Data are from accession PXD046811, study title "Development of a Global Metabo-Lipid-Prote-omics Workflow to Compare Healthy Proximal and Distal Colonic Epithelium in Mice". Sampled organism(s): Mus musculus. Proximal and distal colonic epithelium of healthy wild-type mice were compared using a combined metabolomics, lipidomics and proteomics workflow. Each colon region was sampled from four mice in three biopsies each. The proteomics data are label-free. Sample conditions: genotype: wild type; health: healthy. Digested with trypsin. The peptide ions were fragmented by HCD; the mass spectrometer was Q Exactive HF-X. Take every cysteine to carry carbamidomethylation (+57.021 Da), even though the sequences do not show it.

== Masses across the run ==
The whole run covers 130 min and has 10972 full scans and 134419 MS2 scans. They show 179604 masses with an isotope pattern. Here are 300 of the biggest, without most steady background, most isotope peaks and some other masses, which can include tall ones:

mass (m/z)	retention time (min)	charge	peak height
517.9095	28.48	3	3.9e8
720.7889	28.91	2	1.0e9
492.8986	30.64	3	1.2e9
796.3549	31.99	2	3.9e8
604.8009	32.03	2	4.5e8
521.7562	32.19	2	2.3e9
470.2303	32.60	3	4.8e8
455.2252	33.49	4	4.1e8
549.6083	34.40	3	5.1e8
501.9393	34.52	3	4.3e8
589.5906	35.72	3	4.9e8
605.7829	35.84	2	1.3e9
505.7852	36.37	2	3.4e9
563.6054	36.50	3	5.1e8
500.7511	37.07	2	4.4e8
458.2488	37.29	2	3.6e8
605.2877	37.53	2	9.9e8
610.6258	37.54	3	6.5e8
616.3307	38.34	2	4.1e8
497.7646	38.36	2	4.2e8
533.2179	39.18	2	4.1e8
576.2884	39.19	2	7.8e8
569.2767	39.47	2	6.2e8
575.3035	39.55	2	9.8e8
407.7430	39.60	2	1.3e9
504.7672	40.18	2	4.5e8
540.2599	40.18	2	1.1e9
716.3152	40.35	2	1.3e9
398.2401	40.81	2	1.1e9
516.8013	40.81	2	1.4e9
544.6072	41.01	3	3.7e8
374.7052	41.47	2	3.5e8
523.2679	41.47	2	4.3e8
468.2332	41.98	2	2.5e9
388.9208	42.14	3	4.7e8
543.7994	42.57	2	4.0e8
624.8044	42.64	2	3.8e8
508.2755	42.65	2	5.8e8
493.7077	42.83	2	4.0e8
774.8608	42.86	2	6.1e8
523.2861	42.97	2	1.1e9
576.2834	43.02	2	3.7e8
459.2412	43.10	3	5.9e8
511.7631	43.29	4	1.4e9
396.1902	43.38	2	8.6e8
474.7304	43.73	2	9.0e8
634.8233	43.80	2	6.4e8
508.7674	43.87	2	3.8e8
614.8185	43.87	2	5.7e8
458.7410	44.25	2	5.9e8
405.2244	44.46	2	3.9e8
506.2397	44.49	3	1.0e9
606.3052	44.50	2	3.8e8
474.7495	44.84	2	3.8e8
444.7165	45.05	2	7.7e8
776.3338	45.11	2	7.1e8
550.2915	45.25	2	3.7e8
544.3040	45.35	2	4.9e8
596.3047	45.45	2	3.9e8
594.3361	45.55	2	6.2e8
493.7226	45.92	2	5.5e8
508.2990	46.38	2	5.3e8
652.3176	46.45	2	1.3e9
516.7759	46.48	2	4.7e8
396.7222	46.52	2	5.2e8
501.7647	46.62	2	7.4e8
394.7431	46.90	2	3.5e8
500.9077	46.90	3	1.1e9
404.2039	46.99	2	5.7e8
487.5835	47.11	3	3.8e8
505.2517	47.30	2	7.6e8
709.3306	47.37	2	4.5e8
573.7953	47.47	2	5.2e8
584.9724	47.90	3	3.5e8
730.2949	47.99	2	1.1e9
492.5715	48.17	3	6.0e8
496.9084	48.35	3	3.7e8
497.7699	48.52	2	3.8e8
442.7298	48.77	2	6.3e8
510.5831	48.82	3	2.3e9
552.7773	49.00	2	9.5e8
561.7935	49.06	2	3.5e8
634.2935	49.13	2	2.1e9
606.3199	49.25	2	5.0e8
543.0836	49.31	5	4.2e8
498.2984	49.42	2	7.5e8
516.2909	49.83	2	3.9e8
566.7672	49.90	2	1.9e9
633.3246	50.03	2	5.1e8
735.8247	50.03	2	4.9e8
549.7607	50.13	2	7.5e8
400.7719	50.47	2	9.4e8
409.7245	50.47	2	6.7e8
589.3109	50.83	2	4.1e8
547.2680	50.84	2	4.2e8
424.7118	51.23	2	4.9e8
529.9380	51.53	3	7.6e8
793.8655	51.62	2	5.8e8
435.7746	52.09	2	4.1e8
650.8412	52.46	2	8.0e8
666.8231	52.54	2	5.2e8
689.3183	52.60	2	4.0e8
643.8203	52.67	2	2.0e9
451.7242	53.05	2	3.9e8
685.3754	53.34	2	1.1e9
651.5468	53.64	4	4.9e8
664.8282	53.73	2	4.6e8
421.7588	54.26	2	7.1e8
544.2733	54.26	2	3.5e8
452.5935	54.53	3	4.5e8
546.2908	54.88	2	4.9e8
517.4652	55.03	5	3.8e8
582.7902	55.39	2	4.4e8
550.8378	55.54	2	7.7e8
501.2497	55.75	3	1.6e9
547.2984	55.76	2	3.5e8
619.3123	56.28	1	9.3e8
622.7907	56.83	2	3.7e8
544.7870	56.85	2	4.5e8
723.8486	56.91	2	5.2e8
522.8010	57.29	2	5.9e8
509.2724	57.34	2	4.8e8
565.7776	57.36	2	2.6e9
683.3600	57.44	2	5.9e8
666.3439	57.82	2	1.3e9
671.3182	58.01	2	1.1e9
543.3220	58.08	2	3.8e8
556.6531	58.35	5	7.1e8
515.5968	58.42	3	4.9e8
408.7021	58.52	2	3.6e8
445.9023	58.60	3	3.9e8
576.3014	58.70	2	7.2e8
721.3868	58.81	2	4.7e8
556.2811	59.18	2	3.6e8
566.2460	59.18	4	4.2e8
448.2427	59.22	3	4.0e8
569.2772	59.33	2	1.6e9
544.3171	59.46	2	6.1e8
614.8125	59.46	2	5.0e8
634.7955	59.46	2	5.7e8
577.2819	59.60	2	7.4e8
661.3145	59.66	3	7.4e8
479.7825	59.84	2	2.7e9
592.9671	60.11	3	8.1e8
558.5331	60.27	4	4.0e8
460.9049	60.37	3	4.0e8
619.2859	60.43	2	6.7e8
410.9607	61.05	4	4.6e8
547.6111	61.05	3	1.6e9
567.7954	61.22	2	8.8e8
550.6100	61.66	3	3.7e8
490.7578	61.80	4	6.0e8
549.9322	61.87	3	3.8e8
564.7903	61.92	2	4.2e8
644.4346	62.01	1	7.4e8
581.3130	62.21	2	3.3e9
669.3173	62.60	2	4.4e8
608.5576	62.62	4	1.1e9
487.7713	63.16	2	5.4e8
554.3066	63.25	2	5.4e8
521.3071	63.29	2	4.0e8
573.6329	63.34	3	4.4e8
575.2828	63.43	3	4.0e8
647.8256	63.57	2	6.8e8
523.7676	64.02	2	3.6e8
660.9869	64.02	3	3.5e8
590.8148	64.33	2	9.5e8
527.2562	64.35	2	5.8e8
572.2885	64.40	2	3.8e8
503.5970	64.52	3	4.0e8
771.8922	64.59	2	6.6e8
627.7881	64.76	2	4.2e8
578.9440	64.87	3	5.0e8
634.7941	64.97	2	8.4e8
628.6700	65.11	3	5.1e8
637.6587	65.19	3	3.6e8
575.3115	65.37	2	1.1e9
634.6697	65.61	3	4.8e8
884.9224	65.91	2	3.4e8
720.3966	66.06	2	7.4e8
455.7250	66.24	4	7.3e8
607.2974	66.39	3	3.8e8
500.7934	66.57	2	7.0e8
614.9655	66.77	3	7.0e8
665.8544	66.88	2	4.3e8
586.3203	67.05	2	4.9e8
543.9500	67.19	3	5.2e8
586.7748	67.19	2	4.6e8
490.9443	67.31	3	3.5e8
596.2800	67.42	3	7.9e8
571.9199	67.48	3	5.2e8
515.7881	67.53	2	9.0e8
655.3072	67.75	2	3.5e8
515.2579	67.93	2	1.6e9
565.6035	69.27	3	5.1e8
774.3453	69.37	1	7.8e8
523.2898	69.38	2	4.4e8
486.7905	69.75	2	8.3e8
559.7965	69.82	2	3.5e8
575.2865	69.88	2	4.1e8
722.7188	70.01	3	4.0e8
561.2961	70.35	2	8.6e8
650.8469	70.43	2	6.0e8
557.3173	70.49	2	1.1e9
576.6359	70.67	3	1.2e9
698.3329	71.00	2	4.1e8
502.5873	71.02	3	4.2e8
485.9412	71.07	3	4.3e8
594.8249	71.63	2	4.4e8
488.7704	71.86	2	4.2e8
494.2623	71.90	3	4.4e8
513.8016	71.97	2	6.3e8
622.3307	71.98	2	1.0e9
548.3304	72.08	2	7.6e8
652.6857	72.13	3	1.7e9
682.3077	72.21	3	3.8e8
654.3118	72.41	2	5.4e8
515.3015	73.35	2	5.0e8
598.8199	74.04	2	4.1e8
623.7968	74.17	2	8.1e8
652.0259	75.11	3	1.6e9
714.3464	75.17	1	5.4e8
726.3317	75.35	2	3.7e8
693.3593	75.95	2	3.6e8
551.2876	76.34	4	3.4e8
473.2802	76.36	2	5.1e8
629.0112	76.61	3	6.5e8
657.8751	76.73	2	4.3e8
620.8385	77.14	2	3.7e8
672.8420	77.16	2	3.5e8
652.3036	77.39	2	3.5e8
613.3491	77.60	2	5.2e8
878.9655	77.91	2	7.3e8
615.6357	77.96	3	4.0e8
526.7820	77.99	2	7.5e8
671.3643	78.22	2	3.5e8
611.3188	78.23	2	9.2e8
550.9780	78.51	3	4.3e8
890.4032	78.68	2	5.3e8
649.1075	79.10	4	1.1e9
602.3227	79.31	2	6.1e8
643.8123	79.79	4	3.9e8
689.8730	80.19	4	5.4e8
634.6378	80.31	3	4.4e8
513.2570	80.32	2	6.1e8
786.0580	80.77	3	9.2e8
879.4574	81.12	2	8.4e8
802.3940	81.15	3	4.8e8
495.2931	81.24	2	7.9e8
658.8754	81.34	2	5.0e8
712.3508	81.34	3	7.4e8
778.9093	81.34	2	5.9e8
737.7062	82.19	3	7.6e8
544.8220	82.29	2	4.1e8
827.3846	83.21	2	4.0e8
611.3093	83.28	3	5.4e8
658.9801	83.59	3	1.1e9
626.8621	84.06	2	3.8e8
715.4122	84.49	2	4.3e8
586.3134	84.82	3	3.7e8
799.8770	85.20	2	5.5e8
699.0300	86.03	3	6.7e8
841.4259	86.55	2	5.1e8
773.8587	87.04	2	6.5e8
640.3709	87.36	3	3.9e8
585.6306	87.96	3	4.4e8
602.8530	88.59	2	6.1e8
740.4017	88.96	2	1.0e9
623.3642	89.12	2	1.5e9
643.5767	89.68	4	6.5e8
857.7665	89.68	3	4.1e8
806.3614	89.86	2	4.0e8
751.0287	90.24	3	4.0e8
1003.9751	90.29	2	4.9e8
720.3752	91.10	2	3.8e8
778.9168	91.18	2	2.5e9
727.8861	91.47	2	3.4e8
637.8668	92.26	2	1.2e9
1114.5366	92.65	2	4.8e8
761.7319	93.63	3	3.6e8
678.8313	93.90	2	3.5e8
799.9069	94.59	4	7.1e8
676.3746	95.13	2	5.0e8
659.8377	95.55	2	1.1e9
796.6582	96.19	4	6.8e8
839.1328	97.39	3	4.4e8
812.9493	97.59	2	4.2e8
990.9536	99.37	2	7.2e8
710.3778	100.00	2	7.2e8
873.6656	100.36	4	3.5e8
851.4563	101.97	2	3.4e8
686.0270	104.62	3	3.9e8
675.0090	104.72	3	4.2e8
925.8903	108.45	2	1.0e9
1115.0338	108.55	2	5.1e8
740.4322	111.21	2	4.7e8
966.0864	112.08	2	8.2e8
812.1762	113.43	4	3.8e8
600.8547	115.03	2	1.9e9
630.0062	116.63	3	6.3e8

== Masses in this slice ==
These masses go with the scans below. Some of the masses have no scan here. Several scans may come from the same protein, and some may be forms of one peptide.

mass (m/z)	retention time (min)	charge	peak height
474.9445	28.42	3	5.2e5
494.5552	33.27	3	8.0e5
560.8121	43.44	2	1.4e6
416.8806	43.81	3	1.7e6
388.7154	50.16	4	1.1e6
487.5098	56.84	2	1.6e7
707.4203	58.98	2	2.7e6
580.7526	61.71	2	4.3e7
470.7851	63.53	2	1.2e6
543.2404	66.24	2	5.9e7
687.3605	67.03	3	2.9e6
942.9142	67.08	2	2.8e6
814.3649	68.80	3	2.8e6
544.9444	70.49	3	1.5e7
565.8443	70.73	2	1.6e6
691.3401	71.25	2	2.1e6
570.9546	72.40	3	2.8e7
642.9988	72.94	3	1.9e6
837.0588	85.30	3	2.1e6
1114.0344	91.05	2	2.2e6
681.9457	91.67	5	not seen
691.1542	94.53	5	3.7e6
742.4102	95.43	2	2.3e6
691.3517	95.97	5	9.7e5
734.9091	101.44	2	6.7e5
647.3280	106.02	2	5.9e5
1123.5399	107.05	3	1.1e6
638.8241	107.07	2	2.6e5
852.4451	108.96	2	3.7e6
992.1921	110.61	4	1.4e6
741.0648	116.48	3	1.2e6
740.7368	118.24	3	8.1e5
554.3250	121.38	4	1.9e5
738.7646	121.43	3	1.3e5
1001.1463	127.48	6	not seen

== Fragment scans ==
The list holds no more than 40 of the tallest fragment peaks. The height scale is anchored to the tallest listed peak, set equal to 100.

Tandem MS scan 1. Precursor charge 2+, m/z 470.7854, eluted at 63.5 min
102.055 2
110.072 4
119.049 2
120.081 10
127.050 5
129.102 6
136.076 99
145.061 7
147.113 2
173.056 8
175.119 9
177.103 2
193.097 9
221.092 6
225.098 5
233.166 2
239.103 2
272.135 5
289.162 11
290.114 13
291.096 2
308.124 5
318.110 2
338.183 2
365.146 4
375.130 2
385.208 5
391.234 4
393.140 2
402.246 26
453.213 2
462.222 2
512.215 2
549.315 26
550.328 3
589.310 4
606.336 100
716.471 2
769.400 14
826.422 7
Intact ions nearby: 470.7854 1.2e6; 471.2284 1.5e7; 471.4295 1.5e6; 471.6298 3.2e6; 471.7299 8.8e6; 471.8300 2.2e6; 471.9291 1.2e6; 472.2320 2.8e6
Peaks accounted for: 147.113 is y1 +K; 391.234 is y3 +PF; 716.471 is y6 +IVI; 225.098 is b2 +SH; 338.183 is b3 +I; 129.102 is y1-H2O; 110.072 is immonium H; 120.081 is immonium F
Top hit: SHIVIPFK, very likely
From: Amyloid beta precursor like protein 2 (Cdebp, Q61482)

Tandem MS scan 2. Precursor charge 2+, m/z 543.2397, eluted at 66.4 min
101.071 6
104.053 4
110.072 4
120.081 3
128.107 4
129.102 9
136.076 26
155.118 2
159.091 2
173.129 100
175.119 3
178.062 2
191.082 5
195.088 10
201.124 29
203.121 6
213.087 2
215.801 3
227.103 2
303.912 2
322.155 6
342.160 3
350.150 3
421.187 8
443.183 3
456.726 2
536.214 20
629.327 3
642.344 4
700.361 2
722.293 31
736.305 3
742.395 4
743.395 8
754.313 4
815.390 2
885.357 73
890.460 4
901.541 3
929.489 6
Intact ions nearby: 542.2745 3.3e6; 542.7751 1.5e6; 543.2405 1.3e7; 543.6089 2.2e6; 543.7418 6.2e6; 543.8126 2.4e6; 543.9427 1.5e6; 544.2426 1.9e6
Peaks accounted for: 421.187 is y3 +RDM; 536.214 is y4 +D; 722.293 is y5 +W; 885.357 is y6 +Y; 443.183 is y6++; 201.124 is b2 +TV; 173.129 is a2; 322.155 is YW-CO internal; 350.150 is YW internal; 104.053 is immonium M; 136.076 is immonium Y; 159.091 is immonium W
Top hit: TVYWDRDM, near certain
From: Beta-2-microglobulin (B2m, P01887)

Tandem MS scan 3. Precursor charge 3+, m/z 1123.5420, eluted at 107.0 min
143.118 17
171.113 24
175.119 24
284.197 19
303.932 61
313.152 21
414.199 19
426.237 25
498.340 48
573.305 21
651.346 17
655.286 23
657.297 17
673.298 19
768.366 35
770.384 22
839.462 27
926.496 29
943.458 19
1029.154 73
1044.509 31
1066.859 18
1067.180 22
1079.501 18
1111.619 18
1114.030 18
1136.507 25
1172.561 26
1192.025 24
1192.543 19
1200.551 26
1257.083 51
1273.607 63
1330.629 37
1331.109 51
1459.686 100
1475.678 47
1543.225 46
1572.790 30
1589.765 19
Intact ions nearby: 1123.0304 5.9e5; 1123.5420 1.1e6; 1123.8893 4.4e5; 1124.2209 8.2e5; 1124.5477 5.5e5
Peaks accounted for: 175.119 is y1 +R; 498.340 is y4 +LPL; 839.462 is y7 +PED; 926.496 is y8 +S; 1111.619 is y10 +GK; 1136.507 is y20++; 1200.551 is y21++ +Q; 1257.083 is y22++ +L; 1330.629 is y23++ +F; 1543.225 is y27++; 1029.154 is y27+++; 171.113 is b2 +GI; 284.197 is b3 +I; 1192.025 is y21-NH3++; 143.118 is a2; 313.152 is PTN internal; 426.237 is IPTN internal; 573.305 is PTNLF internal
Top hit: GIIPTNLFLQDEDEDEDELAGKSPEDLPLR, very likely
From: Wolframin (Wfs1, P56695)

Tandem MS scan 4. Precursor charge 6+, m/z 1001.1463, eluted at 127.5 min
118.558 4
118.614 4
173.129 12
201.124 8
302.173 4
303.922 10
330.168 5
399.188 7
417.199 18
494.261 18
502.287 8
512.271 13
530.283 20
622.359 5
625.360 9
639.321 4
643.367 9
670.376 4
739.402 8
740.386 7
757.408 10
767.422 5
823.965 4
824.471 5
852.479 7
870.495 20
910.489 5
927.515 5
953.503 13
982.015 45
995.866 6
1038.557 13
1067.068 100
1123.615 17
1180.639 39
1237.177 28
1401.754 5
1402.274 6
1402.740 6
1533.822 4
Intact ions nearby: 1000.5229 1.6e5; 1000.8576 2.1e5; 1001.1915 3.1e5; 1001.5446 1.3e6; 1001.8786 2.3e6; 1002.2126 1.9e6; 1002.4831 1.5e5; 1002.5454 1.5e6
Peaks accounted for: no assignments
Top hit: unknown
Part of the spectrum fits: SITDIINIGIGGSDLGPLMVTEALKPYSK, charge 3, m/z 1001.55; its peaks: 201.124 is b2; 302.173 is b3; 417.199 is b4; 494.261 is y4; 530.283 is b5; 622.359 is y5; 643.367 is b6; 757.408 is b7; 870.495 is b8; 927.515 is b9

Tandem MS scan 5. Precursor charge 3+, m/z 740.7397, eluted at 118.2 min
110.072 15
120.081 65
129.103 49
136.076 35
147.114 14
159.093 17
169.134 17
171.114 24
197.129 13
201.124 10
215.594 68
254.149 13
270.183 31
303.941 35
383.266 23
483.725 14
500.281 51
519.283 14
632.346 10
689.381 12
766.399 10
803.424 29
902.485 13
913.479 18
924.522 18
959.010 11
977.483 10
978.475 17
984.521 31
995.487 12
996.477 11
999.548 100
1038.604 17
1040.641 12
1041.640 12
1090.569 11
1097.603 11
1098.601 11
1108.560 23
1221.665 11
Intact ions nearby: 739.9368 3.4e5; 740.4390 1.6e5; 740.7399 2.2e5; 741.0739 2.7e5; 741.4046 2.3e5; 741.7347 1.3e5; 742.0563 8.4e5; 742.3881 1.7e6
Peaks accounted for: 147.114 is y1 +K; 519.283 is y5; 689.381 is y7 +GL; 803.424 is y8 +N; 902.485 is y9 +V; 999.548 is y10 +P; 500.281 is y10++; 632.346 is b6; 995.487 is b9 +FES; 1108.560 is b10 +L; 1221.665 is b11 +L; 766.399 is b14++ +PVN; 129.103 is y1-H2O; 977.483 is b9-H2O; 978.475 is b9-NH3; 1090.569 is b10-H2O; 169.134 is PV-CO internal; 171.114 is GI internal; 197.129 is PV internal; 201.124 is SL internal; 120.081 is immonium F
Top hit: AKFDGIFESLLPVNGLLSGDK, very likely
From: Epidermal growth factor receptor substrate 15-like 1 (Eps15l1, Q60902)

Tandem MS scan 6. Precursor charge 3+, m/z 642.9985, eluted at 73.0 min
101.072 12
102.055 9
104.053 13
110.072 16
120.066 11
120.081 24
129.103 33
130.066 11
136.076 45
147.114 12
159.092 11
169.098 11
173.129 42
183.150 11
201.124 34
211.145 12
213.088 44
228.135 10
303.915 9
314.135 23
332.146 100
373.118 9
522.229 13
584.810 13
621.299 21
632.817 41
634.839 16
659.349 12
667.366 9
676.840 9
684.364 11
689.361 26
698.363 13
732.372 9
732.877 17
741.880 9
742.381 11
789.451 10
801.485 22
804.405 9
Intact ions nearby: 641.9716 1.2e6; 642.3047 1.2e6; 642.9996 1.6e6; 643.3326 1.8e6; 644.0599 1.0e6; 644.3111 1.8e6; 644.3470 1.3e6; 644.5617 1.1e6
Peaks accounted for: 120.066 is y1 +T; 332.146 is y3 +PD; 201.124 is b2 +LS; 698.363 is b12++; 741.880 is b13++ +S; 102.055 is y1-H2O; 314.135 is y3-H2O; 689.361 is b12-H2O++; 732.877 is b13-H2O++; 173.129 is a2; 183.150 is PL-CO internal; 211.145 is PL internal; 213.088 is PD internal; 104.053 is immonium M; 110.072 is immonium H; 742.381 is b13++ 13C
Top hit: LSPLLLHHTMDHSIPDT, very likely
From: Syntenin-2 (Sdcbp2, Q99JZ0)

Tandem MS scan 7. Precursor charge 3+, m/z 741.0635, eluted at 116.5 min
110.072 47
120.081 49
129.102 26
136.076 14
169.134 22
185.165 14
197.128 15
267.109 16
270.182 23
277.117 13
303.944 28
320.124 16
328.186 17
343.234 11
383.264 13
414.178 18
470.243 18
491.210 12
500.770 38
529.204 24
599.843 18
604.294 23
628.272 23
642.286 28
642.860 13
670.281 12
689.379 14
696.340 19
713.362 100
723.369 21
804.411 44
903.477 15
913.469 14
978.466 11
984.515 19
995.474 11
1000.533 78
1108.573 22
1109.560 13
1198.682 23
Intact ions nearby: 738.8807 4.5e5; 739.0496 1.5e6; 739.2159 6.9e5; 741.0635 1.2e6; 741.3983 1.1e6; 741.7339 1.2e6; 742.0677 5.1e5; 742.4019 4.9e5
Against scan 5, the neutral mass is about 0.97 Da heavier. The peaks in common include that scan's b9, b10 and y7. Moved by the same mass, divided by the ion's charge: that scan's y8 to 804.411, y9 to 903.477, y10 to 1000.533, y10++ to 500.770.
Peaks accounted for: 689.379 is y7; 804.411 is y8 +N[Deamidated]; 903.477 is y9 +V; 1000.533 is y10 +P; 500.770 is y10++; 995.474 is b9; 1108.573 is b10 +L; 129.102 is y1-H2O; 978.466 is b9-NH3; 320.124 is FDG internal; 120.081 is immonium F
Top hit: AKFDGIFESLLPVN[Deamidated]GLLSGDK, very likely
From: Epidermal growth factor receptor substrate 15-like 1 (Eps15l1, Q60902)

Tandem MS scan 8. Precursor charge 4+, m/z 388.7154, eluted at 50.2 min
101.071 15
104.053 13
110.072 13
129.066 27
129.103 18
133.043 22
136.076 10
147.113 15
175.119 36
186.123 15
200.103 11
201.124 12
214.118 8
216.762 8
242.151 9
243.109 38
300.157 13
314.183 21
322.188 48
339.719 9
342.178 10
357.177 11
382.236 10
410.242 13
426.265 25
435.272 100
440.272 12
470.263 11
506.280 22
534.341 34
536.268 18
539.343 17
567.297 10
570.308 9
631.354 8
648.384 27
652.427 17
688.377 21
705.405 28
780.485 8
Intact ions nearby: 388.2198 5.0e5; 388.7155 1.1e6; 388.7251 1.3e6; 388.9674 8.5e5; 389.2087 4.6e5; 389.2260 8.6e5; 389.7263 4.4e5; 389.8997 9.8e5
Peaks accounted for: 175.119 is y1 +R; 440.272 is y3 +HK; 539.343 is y4 +V; 652.427 is y5 +I; 780.485 is y6 +Q; 426.265 is y7++ +A; 506.280 is y8++ +C; 570.308 is y10++ +GA; 300.157 is b3 +LAD; 470.263 is b5 +IG; 382.236 is y6-NH3++; 242.151 is IGA internal; 357.177 is ADIG internal; 101.071 is immonium Q; 110.072 is immonium H; 133.043 is immonium C(cam)
Top hit: LADIGACAQIVHKR, near certain
From: Cystathionine gamma-lyase (Cth, Q8VCN5)
Looks chimeric with: AGNVIFR, charge 2, m/z 388.72; its peaks: 129.066 is b2; 243.109 is b3; 322.188 is y2; 342.178 is b4; 435.272 is y3; 534.341 is y4; 648.384 is y5; 705.405 is y6

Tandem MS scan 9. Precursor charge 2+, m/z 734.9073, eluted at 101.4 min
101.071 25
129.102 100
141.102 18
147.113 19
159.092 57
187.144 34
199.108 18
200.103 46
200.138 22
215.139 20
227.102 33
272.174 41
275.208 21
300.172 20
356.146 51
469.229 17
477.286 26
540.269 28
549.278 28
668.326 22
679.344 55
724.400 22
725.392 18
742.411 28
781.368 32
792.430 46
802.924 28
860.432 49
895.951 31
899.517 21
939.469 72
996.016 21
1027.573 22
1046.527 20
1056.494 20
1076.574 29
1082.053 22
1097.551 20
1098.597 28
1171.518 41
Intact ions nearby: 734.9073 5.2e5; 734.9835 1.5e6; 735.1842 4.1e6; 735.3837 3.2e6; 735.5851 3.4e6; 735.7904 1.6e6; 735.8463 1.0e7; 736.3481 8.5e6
Peaks accounted for: 272.174 is y2 +PR; 899.517 is y7; 1027.573 is y8 +Q; 1098.597 is y9 +A; 101.071 is immonium Q; 159.092 is immonium W
Top hit: LAWAQQLCLLPR, very likely
From: Ral GTPase-activating protein subunit beta (Ralgapb, Q8BQZ4)

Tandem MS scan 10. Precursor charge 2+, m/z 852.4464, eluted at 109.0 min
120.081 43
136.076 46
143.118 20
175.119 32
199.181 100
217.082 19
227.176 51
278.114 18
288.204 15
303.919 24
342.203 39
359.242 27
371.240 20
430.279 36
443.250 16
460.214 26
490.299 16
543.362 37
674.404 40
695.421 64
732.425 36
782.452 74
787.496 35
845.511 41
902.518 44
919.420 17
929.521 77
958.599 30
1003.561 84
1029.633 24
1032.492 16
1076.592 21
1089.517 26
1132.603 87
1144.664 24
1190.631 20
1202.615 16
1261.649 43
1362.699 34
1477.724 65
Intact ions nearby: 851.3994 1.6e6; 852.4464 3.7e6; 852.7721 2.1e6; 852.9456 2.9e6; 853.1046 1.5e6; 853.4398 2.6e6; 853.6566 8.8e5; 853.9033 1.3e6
Peaks accounted for: 175.119 is y1 +R; 288.204 is y2 +L; 359.242 is y3 +A; 430.279 is y4 +A; 543.362 is y5 +L; 674.404 is y6 +M; 787.496 is y7 +L; 902.518 is y8 +D; 1003.561 is y9 +T; 1132.603 is y10 +E; 1261.649 is y11 +E; 1362.699 is y12 +T; 1477.724 is y13 +D; 227.176 is b2 +LL; 342.203 is b3 +D; 443.250 is b4 +T; 199.181 is a2; 217.082 is DT internal
Top hit: LLDTEETDLMLAALR, near certain
From: Protein unc-45 homolog A (Unc45a, Q99KD5)
Looks chimeric with: GTGTDEDALIEILTTR, charge 2, m/z 852.94; its peaks: 490.299 is y4; 732.425 is y6; 845.511 is y7; 958.599 is y8; 1029.633 is y9; 1144.664 is y10

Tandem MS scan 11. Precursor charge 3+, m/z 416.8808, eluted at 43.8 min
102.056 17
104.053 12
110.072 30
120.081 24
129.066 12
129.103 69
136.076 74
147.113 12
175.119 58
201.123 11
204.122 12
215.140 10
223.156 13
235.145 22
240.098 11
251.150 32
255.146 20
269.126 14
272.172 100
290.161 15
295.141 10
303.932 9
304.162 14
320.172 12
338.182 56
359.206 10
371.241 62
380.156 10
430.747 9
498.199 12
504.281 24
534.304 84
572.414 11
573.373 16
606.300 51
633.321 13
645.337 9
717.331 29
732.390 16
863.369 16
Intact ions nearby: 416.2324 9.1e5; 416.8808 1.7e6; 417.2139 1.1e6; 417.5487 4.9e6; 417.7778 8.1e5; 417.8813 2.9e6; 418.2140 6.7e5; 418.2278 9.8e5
Peaks accounted for: 175.119 is y1 +R; 304.162 is y2 +E; 504.281 is y4 +SL; 633.321 is y5 +E; 732.390 is y6 +V; 430.747 is y7++ +K; 240.098 is b2-H2O; 102.056 is a1; 104.053 is immonium M
Top hit: EQMKVESLER, near certain
From: Transforming acidic coiled-coil-containing protein 1 (Tacc1, Q6Y685)

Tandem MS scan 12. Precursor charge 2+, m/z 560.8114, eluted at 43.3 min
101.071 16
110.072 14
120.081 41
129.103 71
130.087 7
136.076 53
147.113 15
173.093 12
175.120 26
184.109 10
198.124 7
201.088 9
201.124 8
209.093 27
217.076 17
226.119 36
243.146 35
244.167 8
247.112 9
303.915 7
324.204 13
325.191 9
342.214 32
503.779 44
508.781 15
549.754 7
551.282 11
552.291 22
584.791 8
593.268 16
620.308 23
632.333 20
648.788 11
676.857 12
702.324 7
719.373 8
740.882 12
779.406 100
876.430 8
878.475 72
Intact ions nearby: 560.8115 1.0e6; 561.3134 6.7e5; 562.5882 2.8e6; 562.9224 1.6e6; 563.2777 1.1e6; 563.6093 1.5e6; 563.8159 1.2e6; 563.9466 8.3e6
Peaks accounted for: 175.120 is y1 +R; 632.333 is y5; 779.406 is y6 +F; 878.475 is y7 +V; 243.146 is b2 +NK; 342.214 is b3 +V; 226.119 is b2-NH3; 324.204 is b3-H2O; 325.191 is b3-NH3; 552.291 is p-NH3++; 201.124 is SL internal; 101.071 is immonium Q; 120.081 is immonium F
Top hit: NKVFQESLR, near certain
From: Protein unc-45 homolog A (Unc45a, Q99KD5)

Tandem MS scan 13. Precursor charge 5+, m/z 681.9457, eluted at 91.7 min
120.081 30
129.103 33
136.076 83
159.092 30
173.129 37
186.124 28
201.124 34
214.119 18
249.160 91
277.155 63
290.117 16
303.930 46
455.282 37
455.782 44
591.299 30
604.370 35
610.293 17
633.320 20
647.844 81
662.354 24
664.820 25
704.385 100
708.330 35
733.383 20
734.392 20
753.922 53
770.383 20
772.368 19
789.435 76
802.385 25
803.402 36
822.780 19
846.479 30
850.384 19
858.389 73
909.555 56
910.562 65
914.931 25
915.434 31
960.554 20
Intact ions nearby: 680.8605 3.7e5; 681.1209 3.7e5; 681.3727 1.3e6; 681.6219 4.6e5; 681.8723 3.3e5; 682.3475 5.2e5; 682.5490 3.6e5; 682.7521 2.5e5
Peaks accounted for: 633.320 is y6; 770.383 is y7 +H; 664.820 is y12++; 708.330 is y13++ +S; 772.368 is y14++ +Q; 858.389 is y16++ +N[Deamidated]G; 914.931 is y17++ +I; 610.293 is y17+++; 186.124 is b2 +GK; 591.299 is b12++; 647.844 is b13++ +I; 704.385 is b14++ +I; 753.922 is b15++ +V; 789.435 is b16++ +A; 129.103 is y1-H2O; 915.434 is y17++ 13C
Top hit: GKAEAADLRPGDIIVAIN[Deamidated]GQSAENMLHAEAQSK, very likely
From: PDZ and LIM domain protein 2 (Pdlim2, Q8R1G6)

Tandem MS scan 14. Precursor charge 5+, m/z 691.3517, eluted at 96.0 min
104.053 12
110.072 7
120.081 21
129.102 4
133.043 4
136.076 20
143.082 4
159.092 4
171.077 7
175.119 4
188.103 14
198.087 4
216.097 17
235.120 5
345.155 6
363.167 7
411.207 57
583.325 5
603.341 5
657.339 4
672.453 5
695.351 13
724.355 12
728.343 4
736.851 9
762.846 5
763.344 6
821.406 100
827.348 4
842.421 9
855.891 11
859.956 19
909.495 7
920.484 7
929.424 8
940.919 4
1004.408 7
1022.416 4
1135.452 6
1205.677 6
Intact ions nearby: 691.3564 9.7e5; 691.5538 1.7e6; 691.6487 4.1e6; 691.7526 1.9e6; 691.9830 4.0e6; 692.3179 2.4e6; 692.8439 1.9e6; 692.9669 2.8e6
Peaks accounted for: 1205.677 is y10; 603.341 is y10++; 859.956 is y14++; 909.495 is y15++ +V; 235.120 is b2 +HP; 736.851 is b13++; 129.102 is y1-H2O; 728.343 is b13-NH3++; 104.053 is immonium M; 110.072 is immonium H; 120.081 is immonium F; 133.043 is immonium C(cam); 136.076 is immonium Y
Top hit: HPPEN[Deamidated]GKPNILNCYVTQFHPPHIEIQMLK, toss-up / HPPENGKPNILN[Deamidated]CYVTQFHPPHIEIQMLK, long shot / HPPENGKPN[Deamidated]ILNCYVTQFHPPHIEIQMLK, long shot
The peaks do not settle the modification site.
From: Beta-2-microglobulin (B2m, P01887), if the peptide is right

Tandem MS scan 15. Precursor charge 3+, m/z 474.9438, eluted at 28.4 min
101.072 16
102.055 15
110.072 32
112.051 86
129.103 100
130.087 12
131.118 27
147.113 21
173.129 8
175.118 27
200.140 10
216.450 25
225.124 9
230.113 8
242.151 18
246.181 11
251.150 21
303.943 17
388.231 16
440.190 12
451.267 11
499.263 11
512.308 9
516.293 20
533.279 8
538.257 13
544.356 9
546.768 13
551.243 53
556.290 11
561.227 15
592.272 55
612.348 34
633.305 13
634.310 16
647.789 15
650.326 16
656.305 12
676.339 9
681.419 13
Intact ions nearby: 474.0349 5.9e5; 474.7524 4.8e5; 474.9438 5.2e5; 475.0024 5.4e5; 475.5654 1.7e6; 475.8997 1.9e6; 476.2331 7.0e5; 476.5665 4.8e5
Peaks accounted for: 147.113 is y1 +K; 544.356 is y5; 681.419 is y6 +H; 512.308 is y10++; 612.348 is y12++ +AE; 451.267 is y13+++ +K; 200.140 is b2 +AK; 129.103 is y1-H2O; 130.087 is y1-NH3; 102.055 is immonium E; 110.072 is immonium H
Top hit: AKAESAALHAGLRK, very likely
From: Transforming acidic coiled-coil-containing protein 1 (Tacc1, Q6Y685)

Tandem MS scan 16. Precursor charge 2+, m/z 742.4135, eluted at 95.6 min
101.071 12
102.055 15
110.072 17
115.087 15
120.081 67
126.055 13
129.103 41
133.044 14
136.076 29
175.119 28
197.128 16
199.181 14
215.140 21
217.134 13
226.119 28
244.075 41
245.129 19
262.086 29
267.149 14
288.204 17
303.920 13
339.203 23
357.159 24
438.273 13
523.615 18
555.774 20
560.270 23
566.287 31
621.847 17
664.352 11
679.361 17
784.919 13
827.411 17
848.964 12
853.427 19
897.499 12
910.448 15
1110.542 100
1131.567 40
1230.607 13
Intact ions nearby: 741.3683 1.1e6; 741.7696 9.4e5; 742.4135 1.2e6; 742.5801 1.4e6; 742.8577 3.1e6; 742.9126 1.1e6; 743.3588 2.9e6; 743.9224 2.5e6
Peaks accounted for: no assignments
Top hit: unidentified

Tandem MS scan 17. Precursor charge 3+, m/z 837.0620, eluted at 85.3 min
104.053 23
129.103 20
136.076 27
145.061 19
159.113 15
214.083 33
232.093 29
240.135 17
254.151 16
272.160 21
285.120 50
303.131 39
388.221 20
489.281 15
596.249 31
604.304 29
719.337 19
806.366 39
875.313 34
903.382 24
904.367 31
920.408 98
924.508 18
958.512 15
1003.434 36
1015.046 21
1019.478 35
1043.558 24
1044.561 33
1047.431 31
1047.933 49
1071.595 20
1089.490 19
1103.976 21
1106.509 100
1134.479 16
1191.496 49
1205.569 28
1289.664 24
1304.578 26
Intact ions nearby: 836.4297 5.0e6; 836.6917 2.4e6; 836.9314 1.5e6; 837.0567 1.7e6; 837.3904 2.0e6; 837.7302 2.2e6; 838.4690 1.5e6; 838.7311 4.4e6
Peaks accounted for: 489.281 is y4; 604.304 is y5 +D; 719.337 is y6 +D; 806.366 is y7 +S; 920.408 is y8 +N; 1019.478 is y9 +V; 1106.509 is y10 +S; 1205.569 is y11 +V; 904.367 is b8; 1003.434 is b9 +V; 1134.479 is b10 +M; 1191.496 is b11 +G; 596.249 is b11++; 1304.578 is b12 +L; 903.382 is y8-NH3; 1089.490 is y10-NH3; 104.053 is immonium M; 136.076 is immonium Y
Top hit: YMNGHSDVVMGLVSVNSDDLNSR, very likely
From: Cystathionine gamma-lyase (Cth, Q8VCN5)

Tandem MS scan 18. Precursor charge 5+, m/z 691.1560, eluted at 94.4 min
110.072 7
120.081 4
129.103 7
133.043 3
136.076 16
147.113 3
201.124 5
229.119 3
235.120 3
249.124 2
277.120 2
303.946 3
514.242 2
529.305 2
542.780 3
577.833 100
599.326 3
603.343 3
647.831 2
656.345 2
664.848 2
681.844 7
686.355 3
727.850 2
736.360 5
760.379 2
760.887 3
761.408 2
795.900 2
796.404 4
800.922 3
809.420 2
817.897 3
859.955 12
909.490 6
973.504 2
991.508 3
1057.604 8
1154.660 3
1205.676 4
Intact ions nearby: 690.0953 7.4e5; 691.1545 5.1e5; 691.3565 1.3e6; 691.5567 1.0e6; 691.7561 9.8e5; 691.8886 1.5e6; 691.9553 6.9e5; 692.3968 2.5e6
Peaks accounted for: 147.113 is y1 +K; 761.408 is y6; 1205.676 is y10; 603.343 is y10++; 809.420 is y13++ +QFH; 859.955 is y14++ +T; 909.490 is y15++ +V; 235.120 is b2 +HP; 760.379 is b7; 542.780 is b10++ +PNI; 599.326 is b11++ +L; 656.345 is b12++ +N; 736.360 is b13++ +C; 817.897 is b14++ +Y; 129.103 is y1-H2O; 800.922 is y13-NH3++; 647.831 is b12-NH3++; 727.850 is b13-NH3++; 514.242 is TQFH internal; 110.072 is immonium H; 120.081 is immonium F; 133.043 is immonium C(cam); 136.076 is immonium Y
Top hit: HPPENGKPNILNCYVTQFHPPHIEIQMLK, very likely
From: Beta-2-microglobulin (B2m, P01887)

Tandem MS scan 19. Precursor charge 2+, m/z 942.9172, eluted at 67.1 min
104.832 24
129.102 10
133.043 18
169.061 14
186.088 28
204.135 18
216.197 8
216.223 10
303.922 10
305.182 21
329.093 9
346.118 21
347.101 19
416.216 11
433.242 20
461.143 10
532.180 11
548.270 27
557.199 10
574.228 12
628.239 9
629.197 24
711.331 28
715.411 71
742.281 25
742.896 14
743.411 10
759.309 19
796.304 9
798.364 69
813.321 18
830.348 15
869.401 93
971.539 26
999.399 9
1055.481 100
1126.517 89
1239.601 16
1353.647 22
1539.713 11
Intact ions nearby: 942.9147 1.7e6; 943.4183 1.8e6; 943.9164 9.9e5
Peaks accounted for: 204.135 is y2 +GK; 305.182 is y3 +T; 433.242 is y4 +Q; 548.270 is y5 +D; 711.331 is y6 +Y; 798.364 is y7 +S; 869.401 is y8 +A; 1055.481 is y9 +W; 1126.517 is y10 +A; 1239.601 is y11 +L; 1353.647 is y12 +N; 1539.713 is y14 +GE; 186.088 is b2 +GQ; 346.118 is b3 +C; 532.180 is b5 +GE; 759.309 is b7 +NL; 830.348 is b8 +A; 129.102 is y1-H2O; 416.216 is y4-NH3; 169.061 is b2-NH3; 329.093 is b3-NH3; 629.197 is b6-NH3; 742.281 is b7-NH3; 813.321 is b8-NH3; 999.399 is b9-NH3; 347.101 is CGE internal; 461.143 is CGEN internal; 133.043 is immonium C(cam)
Top hit: GQCGENLAWASYDQTGK, near certain
From: Golgi-associated plant pathogenesis-related protein 1 (Glipr2, Q9CYL5)

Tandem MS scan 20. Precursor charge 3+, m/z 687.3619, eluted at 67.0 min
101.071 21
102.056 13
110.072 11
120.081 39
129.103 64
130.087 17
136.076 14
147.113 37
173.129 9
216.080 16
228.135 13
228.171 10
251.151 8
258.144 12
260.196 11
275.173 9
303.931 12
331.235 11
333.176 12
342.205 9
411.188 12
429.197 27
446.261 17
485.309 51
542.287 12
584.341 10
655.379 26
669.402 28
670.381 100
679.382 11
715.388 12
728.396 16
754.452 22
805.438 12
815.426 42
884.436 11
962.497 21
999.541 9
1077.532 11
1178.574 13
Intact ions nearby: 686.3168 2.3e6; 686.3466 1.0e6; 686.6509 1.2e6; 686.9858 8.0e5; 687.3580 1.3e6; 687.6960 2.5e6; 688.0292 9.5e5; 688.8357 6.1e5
Peaks accounted for: 147.113 is y1 +K; 275.173 is y2 +Q; 485.309 is y4 +PL; 728.396 is y6 +NE; 815.426 is y7 +S; 962.497 is y8 +F; 1077.532 is y9 +D; 1178.574 is y10 +T; 228.171 is b2 +VK; 584.341 is b5 +NLE; 655.379 is b6 +A; 754.452 is b7 +V; 129.103 is y1-H2O; 130.087 is y1-NH3; 258.144 is y2-NH3; 228.135 is NL internal; 101.071 is immonium Q; 102.056 is immonium E; 120.081 is immonium F
Top hit: VKNLEAVQTDFSNEPLQK, near certain
From: Guanine nucleotide-exchange factor SEC12 (Preb, Q9WUQ2)

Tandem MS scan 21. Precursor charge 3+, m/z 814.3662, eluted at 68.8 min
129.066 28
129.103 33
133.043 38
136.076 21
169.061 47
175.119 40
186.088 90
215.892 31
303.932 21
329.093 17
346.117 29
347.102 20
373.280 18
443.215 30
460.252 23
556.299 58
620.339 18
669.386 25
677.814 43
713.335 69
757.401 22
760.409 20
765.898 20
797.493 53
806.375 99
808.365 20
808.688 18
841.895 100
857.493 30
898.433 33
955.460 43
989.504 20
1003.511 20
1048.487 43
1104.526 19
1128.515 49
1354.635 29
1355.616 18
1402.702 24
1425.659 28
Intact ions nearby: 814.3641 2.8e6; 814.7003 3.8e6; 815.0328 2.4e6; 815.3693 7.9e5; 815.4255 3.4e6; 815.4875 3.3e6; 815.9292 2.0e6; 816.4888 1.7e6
Relative to scan 19, the neutral mass is about 556.26 Da heavier. Shared peaks include that scan's b2 and b3. Moved by the same mass: scan 19's y2 to 760.409 (y7 here), y4 to 989.504 (y9 here), y5 to 1104.526 (y10 here), y7 to 1354.635 (y12 here), y8 to 1425.659 (y13 here).
Peaks accounted for: 175.119 is y1 +R; 460.252 is y4 +VAD; 760.409 is y7 +GKD; 989.504 is y9 +QT; 1104.526 is y10 +D; 1354.635 is y12 +SY; 677.814 is y12++; 1425.659 is y13 +A; 713.335 is y13++; 806.375 is y14++ +W; 841.895 is y15++ +A; 898.433 is y16++ +L; 955.460 is y17++ +N; 1048.487 is y19++ +GE; 1128.515 is y20++ +C; 186.088 is b2 +GQ; 346.117 is b3 +C; 169.061 is b2-NH3; 329.093 is b3-NH3; 808.365 is p-H2O+++; 808.688 is p-NH3+++; 347.102 is CGE internal; 133.043 is immonium C(cam); 136.076 is immonium Y
Top hit: GQCGENLAWASYDQTGKDVADR, near certain
From: Golgi-associated plant pathogenesis-related protein 1 (Glipr2, Q9CYL5)

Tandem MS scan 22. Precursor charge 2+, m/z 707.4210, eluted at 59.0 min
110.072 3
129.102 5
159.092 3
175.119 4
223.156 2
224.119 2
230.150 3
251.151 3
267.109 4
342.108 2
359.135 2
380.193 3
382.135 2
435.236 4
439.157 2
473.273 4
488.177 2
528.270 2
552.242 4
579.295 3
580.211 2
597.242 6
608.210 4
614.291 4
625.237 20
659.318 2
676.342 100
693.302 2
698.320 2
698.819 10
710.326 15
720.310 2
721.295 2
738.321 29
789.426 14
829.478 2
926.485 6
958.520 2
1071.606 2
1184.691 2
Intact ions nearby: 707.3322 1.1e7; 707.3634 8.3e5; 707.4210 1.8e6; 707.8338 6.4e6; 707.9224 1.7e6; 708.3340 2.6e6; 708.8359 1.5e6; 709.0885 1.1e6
Peaks accounted for: 473.273 is y4; 829.478 is y8; 958.520 is y9 +E; 1071.606 is y10 +L; 1184.691 is y11 +L; 230.150 is b2 +TK; 129.102 is y1-H2O
Top hit: TKLLEAAITPQTK, very likely
From: Cystathionine gamma-lyase (Cth, Q8VCN5)
Looks chimeric with: WGDEHIPGSPYR, charge 2, m/z 707.33; its peaks: 175.119 is y1; 359.135 is b3; 435.236 is y3; 488.177 is b4; 625.237 is b5; 676.342 is y6; 738.321 is b6; 789.426 is y7; 926.485 is y8

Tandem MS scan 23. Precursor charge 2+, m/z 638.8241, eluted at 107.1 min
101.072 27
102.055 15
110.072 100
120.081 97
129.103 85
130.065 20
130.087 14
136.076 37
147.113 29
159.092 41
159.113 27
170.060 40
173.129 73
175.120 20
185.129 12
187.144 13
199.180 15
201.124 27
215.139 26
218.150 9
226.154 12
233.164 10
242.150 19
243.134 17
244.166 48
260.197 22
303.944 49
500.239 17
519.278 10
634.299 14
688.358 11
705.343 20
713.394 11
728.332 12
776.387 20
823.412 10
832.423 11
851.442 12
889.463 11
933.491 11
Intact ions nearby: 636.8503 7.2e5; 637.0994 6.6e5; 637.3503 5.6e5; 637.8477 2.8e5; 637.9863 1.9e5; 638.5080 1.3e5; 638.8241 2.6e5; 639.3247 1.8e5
Peaks accounted for: no assignments
Top hit: none found

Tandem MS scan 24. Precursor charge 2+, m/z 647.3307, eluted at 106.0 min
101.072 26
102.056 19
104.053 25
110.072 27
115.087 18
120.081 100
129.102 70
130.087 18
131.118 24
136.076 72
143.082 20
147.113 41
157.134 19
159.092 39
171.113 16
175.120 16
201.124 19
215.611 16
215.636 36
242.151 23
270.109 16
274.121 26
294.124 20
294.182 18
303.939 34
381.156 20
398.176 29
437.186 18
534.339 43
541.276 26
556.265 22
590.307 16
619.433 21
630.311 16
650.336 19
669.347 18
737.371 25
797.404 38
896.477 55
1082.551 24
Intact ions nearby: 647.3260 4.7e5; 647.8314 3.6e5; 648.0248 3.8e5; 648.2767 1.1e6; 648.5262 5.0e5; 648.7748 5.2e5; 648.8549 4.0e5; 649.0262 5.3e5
Peaks accounted for: 147.113 is y1 +K; 294.182 is y2 +F; 556.265 is y4 +MM; 669.347 is y5 +I; 797.404 is y6 +Q; 896.477 is y7 +V; 1082.551 is y8 +W; 590.307 is y9++ +P; 129.102 is y1-H2O; 130.087 is y1-NH3; 381.156 is b3-NH3; 242.151 is QI internal; 101.072 is immonium Q; 104.053 is immonium M; 120.081 is immonium F; 159.092 is immonium W
Top hit: NPWVQIMMFK, near certain
From: Small ribosomal subunit protein mS25 (Mrps25, Q9D125)

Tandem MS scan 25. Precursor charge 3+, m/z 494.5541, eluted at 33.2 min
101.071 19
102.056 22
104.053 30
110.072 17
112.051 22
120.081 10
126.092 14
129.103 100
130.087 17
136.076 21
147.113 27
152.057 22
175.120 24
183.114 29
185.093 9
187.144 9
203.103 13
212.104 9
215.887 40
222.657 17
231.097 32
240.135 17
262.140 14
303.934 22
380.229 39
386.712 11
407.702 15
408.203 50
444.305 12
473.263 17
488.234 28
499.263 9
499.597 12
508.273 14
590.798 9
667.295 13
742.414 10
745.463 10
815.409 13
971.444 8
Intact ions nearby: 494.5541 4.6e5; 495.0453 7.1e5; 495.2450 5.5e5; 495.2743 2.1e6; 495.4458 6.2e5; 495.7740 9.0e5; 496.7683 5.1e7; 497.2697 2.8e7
Peaks accounted for: 147.113 is y1 +K; 508.273 is y4 +PTY; 971.444 is y8; 129.103 is y1-H2O; 130.087 is y1-NH3; 667.295 is y11-NH3++; 101.071 is immonium Q; 102.056 is immonium E; 104.053 is immonium M; 110.072 is immonium H; 136.076 is immonium Y
Top hit: MQNHGYENPTYK, very likely
From: Amyloid beta precursor like protein 2 (Cdebp, Q61482)

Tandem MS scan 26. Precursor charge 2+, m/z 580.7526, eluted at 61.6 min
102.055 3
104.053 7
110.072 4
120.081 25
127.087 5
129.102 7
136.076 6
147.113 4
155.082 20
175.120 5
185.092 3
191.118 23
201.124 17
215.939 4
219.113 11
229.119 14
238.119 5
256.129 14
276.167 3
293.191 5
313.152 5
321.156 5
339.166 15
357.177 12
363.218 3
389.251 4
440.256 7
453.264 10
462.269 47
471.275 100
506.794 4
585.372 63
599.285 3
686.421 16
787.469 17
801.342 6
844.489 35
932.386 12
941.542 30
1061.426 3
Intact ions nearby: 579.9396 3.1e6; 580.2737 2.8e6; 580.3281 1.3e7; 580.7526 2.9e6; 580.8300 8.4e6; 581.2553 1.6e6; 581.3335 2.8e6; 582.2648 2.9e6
Peaks accounted for: 147.113 is y1 +K; 599.285 is y5; 801.342 is y7 +SD; 932.386 is y8 +M; 1061.426 is y9 +E; 229.119 is b2 +VE; 129.102 is y1-H2O; 201.124 is a2; 102.055 is immonium E; 104.053 is immonium M; 120.081 is immonium F
Top hit: VEMSDMSFSK, near certain
From: Beta-2-microglobulin (B2m, P01887)

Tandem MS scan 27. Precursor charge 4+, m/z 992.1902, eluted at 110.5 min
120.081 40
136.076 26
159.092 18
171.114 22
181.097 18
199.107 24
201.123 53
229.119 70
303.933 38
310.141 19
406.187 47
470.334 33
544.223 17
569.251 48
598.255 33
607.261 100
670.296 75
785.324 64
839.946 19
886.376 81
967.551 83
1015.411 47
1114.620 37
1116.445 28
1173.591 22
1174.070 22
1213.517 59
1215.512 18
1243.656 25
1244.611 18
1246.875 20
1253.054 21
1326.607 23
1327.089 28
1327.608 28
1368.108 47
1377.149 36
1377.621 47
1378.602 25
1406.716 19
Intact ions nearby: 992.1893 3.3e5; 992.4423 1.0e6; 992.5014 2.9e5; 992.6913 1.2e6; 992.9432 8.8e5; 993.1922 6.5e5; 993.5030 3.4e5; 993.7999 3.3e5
Peaks accounted for: 406.187 is y3 +ACR; 569.251 is y4 +Y; 670.296 is y5 +T; 785.324 is y6 +D; 886.376 is y7 +T; 1015.411 is y8 +E; 1213.517 is y10 +PT; 607.261 is y10++; 229.119 is b2 +VE; 1253.054 is b21++; 1326.607 is b22++ +F; 598.255 is y10-H2O++; 1368.108 is b23-H2O++; 201.123 is a2; 171.114 is TP-CO internal; 181.097 is TP-H2O internal; 199.107 is TP internal; 544.223 is PTETD internal; 120.081 is immonium F; 136.076 is immonium Y; 159.092 is immonium W
Top hit: VEMSDMSFSKDWSFYILAHTEFTPTETDTYACR, very likely
From: Beta-2-microglobulin (B2m, P01887)

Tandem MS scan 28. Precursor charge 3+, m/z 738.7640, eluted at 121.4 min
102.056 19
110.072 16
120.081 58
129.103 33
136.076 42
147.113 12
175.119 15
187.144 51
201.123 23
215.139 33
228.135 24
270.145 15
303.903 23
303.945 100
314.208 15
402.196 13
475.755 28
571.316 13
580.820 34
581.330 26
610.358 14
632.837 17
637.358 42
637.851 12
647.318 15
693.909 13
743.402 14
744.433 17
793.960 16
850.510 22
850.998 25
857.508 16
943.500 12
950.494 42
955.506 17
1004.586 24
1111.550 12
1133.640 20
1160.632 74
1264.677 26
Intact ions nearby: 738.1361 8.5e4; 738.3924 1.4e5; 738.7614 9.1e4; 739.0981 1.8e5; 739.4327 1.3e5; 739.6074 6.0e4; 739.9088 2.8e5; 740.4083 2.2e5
Peaks accounted for: 175.119 is y1 +R; 950.494 is y8; 475.755 is y8++; 1160.632 is y10 +PL; 580.820 is y10++; 637.358 is y11++ +L; 693.909 is y12++ +L; 793.960 is y14++ +LS; 850.510 is y15++ +L; 402.196 is b4; 270.145 is b3-H2O; 610.358 is b6-H2O; 314.208 is LLS internal; 110.072 is immonium H; 120.081 is immonium F
Top hit: SSINILLSLLPLPHHFGTVR, very likely
From: Ral GTPase-activating protein subunit beta (Ralgapb, Q8BQZ4)

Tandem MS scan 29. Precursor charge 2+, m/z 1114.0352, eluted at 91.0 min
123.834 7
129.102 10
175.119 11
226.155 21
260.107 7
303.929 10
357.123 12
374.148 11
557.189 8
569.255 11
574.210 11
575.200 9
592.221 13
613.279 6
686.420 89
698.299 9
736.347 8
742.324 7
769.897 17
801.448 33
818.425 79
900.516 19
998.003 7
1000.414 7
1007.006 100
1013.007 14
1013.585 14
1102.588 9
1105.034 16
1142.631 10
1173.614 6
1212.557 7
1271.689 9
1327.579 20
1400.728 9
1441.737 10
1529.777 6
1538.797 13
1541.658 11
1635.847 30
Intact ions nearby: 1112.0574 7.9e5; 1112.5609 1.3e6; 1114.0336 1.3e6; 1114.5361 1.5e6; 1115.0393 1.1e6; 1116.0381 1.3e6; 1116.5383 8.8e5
Peaks accounted for: 736.347 is y6; 1102.588 is y10; 1173.614 is y11 +A; 1441.737 is y14 +PGN; 1538.797 is y15 +P; 769.897 is y15++; 1635.847 is y16 +P; 818.425 is y16++; 260.107 is b2 +QM; 374.148 is b3 +N; 592.221 is b5 +MS; 129.102 is y1-H2O; 357.123 is b3-NH3; 574.210 is b5-H2O; 575.200 is b5-NH3; 1105.034 is p-H2O++
Top hit: QMNMSPPPGNAGPVIMSLEEK, very likely
From: Polyadenylate-binding protein 2 (Pabpn1, Q8CCS6)

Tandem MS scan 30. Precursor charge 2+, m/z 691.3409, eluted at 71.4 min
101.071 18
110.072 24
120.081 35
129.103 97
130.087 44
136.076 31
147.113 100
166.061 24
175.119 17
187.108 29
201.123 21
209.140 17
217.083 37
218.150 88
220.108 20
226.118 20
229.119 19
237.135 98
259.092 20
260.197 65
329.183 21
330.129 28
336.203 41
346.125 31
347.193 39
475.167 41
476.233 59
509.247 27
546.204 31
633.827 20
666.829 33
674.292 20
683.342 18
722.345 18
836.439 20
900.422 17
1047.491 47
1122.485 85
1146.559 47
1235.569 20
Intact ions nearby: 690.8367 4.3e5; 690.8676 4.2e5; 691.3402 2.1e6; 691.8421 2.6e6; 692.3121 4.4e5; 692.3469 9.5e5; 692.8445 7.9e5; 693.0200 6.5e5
Peaks accounted for: 147.113 is y1 +K; 260.197 is y2 +I; 633.827 is y10++; 1122.485 is b9; 1235.569 is b10 +I; 129.103 is y1-H2O; 130.087 is y1-NH3; 187.108 is a2; 136.076 is immonium Y
Top hit: DVADRWYSEIK, very likely
From: Golgi-associated plant pathogenesis-related protein 1 (Glipr2, Q9CYL5)

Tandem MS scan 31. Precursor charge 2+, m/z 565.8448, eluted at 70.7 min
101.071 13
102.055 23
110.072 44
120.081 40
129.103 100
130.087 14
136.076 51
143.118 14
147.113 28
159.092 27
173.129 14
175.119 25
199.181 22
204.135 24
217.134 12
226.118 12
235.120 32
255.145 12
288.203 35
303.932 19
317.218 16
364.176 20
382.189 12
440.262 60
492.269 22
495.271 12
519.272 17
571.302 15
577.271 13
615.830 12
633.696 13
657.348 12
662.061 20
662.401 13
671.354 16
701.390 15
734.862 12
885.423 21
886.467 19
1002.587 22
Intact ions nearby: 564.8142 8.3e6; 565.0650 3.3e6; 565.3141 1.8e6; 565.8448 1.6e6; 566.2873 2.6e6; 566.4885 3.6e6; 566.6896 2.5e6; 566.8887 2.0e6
Peaks accounted for: 147.113 is y1 +K; 204.135 is y2 +G; 317.218 is y3 +L; 1002.587 is y10; 701.390 is b7; 129.103 is y1-H2O; 130.087 is y1-NH3; 255.145 is b3-H2O
Top hit: KSGLSDIILGK, very likely
From: Epidermal growth factor receptor substrate 15-like 1 (Eps15l1, Q60902)
Looks chimeric with: HPFIEWARPPQPSGVDKANEMPAPR, charge 5, m/z 566.29; its peaks: 175.119 is y1; 235.120 is b2; 382.189 is b3; 440.262 is y4; 495.271 is b4; 571.302 is y5; 885.423 is y8

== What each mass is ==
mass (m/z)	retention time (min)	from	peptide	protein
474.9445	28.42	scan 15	AKAESAALHAGLRK	Tacc1
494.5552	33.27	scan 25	MQNHGYENPTYK	Cdebp
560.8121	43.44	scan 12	NKVFQESLR	Unc45a
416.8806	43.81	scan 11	EQMKVESLER	Tacc1
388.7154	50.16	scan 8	LADIGACAQIVHKR	Cth
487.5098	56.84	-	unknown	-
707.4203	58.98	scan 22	TKLLEAAITPQTK	Cth
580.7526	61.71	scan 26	VEMSDMSFSK	B2m
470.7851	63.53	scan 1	SHIVIPFK	Cdebp
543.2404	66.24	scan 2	TVYWDRDM	B2m
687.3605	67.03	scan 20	VKNLEAVQTDFSNEPLQK	Preb
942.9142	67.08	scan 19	GQCGENLAWASYDQTGK	Glipr2
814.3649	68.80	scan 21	GQCGENLAWASYDQTGKDVADR	Glipr2
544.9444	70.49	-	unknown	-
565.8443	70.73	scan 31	KSGLSDIILGK	Eps15l1
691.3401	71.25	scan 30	DVADRWYSEIK	Glipr2
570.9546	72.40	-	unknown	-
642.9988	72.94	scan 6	LSPLLLHHTMDHSIPDT	Sdcbp2
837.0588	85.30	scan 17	YMNGHSDVVMGLVSVNSDDLNSR	Cth
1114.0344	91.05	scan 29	QMNMSPPPGNAGPVIMSLEEK	Pabpn1
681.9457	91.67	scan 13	GKAEAADLRPGDIIVAIN[Deamidated]GQSAENMLHAEAQSK	Pdlim2
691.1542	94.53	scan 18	HPPENGKPNILNCYVTQFHPPHIEIQMLK	B2m
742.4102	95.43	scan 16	unknown	-
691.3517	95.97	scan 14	HPPEN[Deamidated]GKPNILNCYVTQFHPPHIEIQMLK (only a guess)	B2m, if the peptide is right
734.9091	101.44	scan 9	LAWAQQLCLLPR	Ralgapb
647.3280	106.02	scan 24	NPWVQIMMFK	Mrps25
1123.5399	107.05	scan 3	GIIPTNLFLQDEDEDEDELAGKSPEDLPLR	Wfs1
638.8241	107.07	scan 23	unknown	-
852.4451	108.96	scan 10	LLDTEETDLMLAALR	Unc45a
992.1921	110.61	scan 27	VEMSDMSFSKDWSFYILAHTEFTPTETDTYACR	B2m
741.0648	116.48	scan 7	AKFDGIFESLLPVN[Deamidated]GLLSGDK	Eps15l1
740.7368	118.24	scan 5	AKFDGIFESLLPVNGLLSGDK	Eps15l1
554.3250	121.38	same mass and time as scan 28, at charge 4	SSINILLSLLPLPHHFGTVR	Ralgapb
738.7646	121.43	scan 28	SSINILLSLLPLPHHFGTVR	Ralgapb
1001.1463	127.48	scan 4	unknown	-

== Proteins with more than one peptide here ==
- Scans 1 and 25: 2 peptides of Amyloid beta precursor like protein 2 (Cdebp, Q61482). These scans cover residues 125-132 and 745-756 of its 763 residues.
- Scans 2, 18, 26 and 27: 4 peptides of Beta-2-microglobulin (B2m, P01887). These scans cover residues 33-61, 69-101 and 112-119 of its 119 residues. Scan 14 may belong here too.
- Scans 5, 7 and 31: 2 peptides of Epidermal growth factor receptor substrate 15-like 1 (Eps15l1, Q60902). These scans cover residues 45-55 and 129-149 of its 907 residues.
- Scans 8, 17 and 22: 3 peptides of Cystathionine gamma-lyase (Cth, Q8VCN5). These scans cover residues 139-151, 165-178 and 212-234 of its 398 residues.
- Scans 9 and 28: 2 peptides of Ral GTPase-activating protein subunit beta (Ralgapb, Q8BQZ4). These scans cover residues 603-622 and 974-985 of its 1484 residues.
- Scans 10 and 12: 2 peptides of Protein unc-45 homolog A (Unc45a, Q99KD5). These scans cover residues 125-133 and 203-217 of its 944 residues.
- Scans 11 and 15: 2 peptides of Transforming acidic coiled-coil-containing protein 1 (Tacc1, Q6Y685). These scans cover residues 724-747 of its 774 residues.
- Scans 19, 21 and 30: 3 peptides of Golgi-associated plant pathogenesis-related protein 1 (Glipr2, Q9CYL5). These scans cover residues 61-88 of its 154 residues.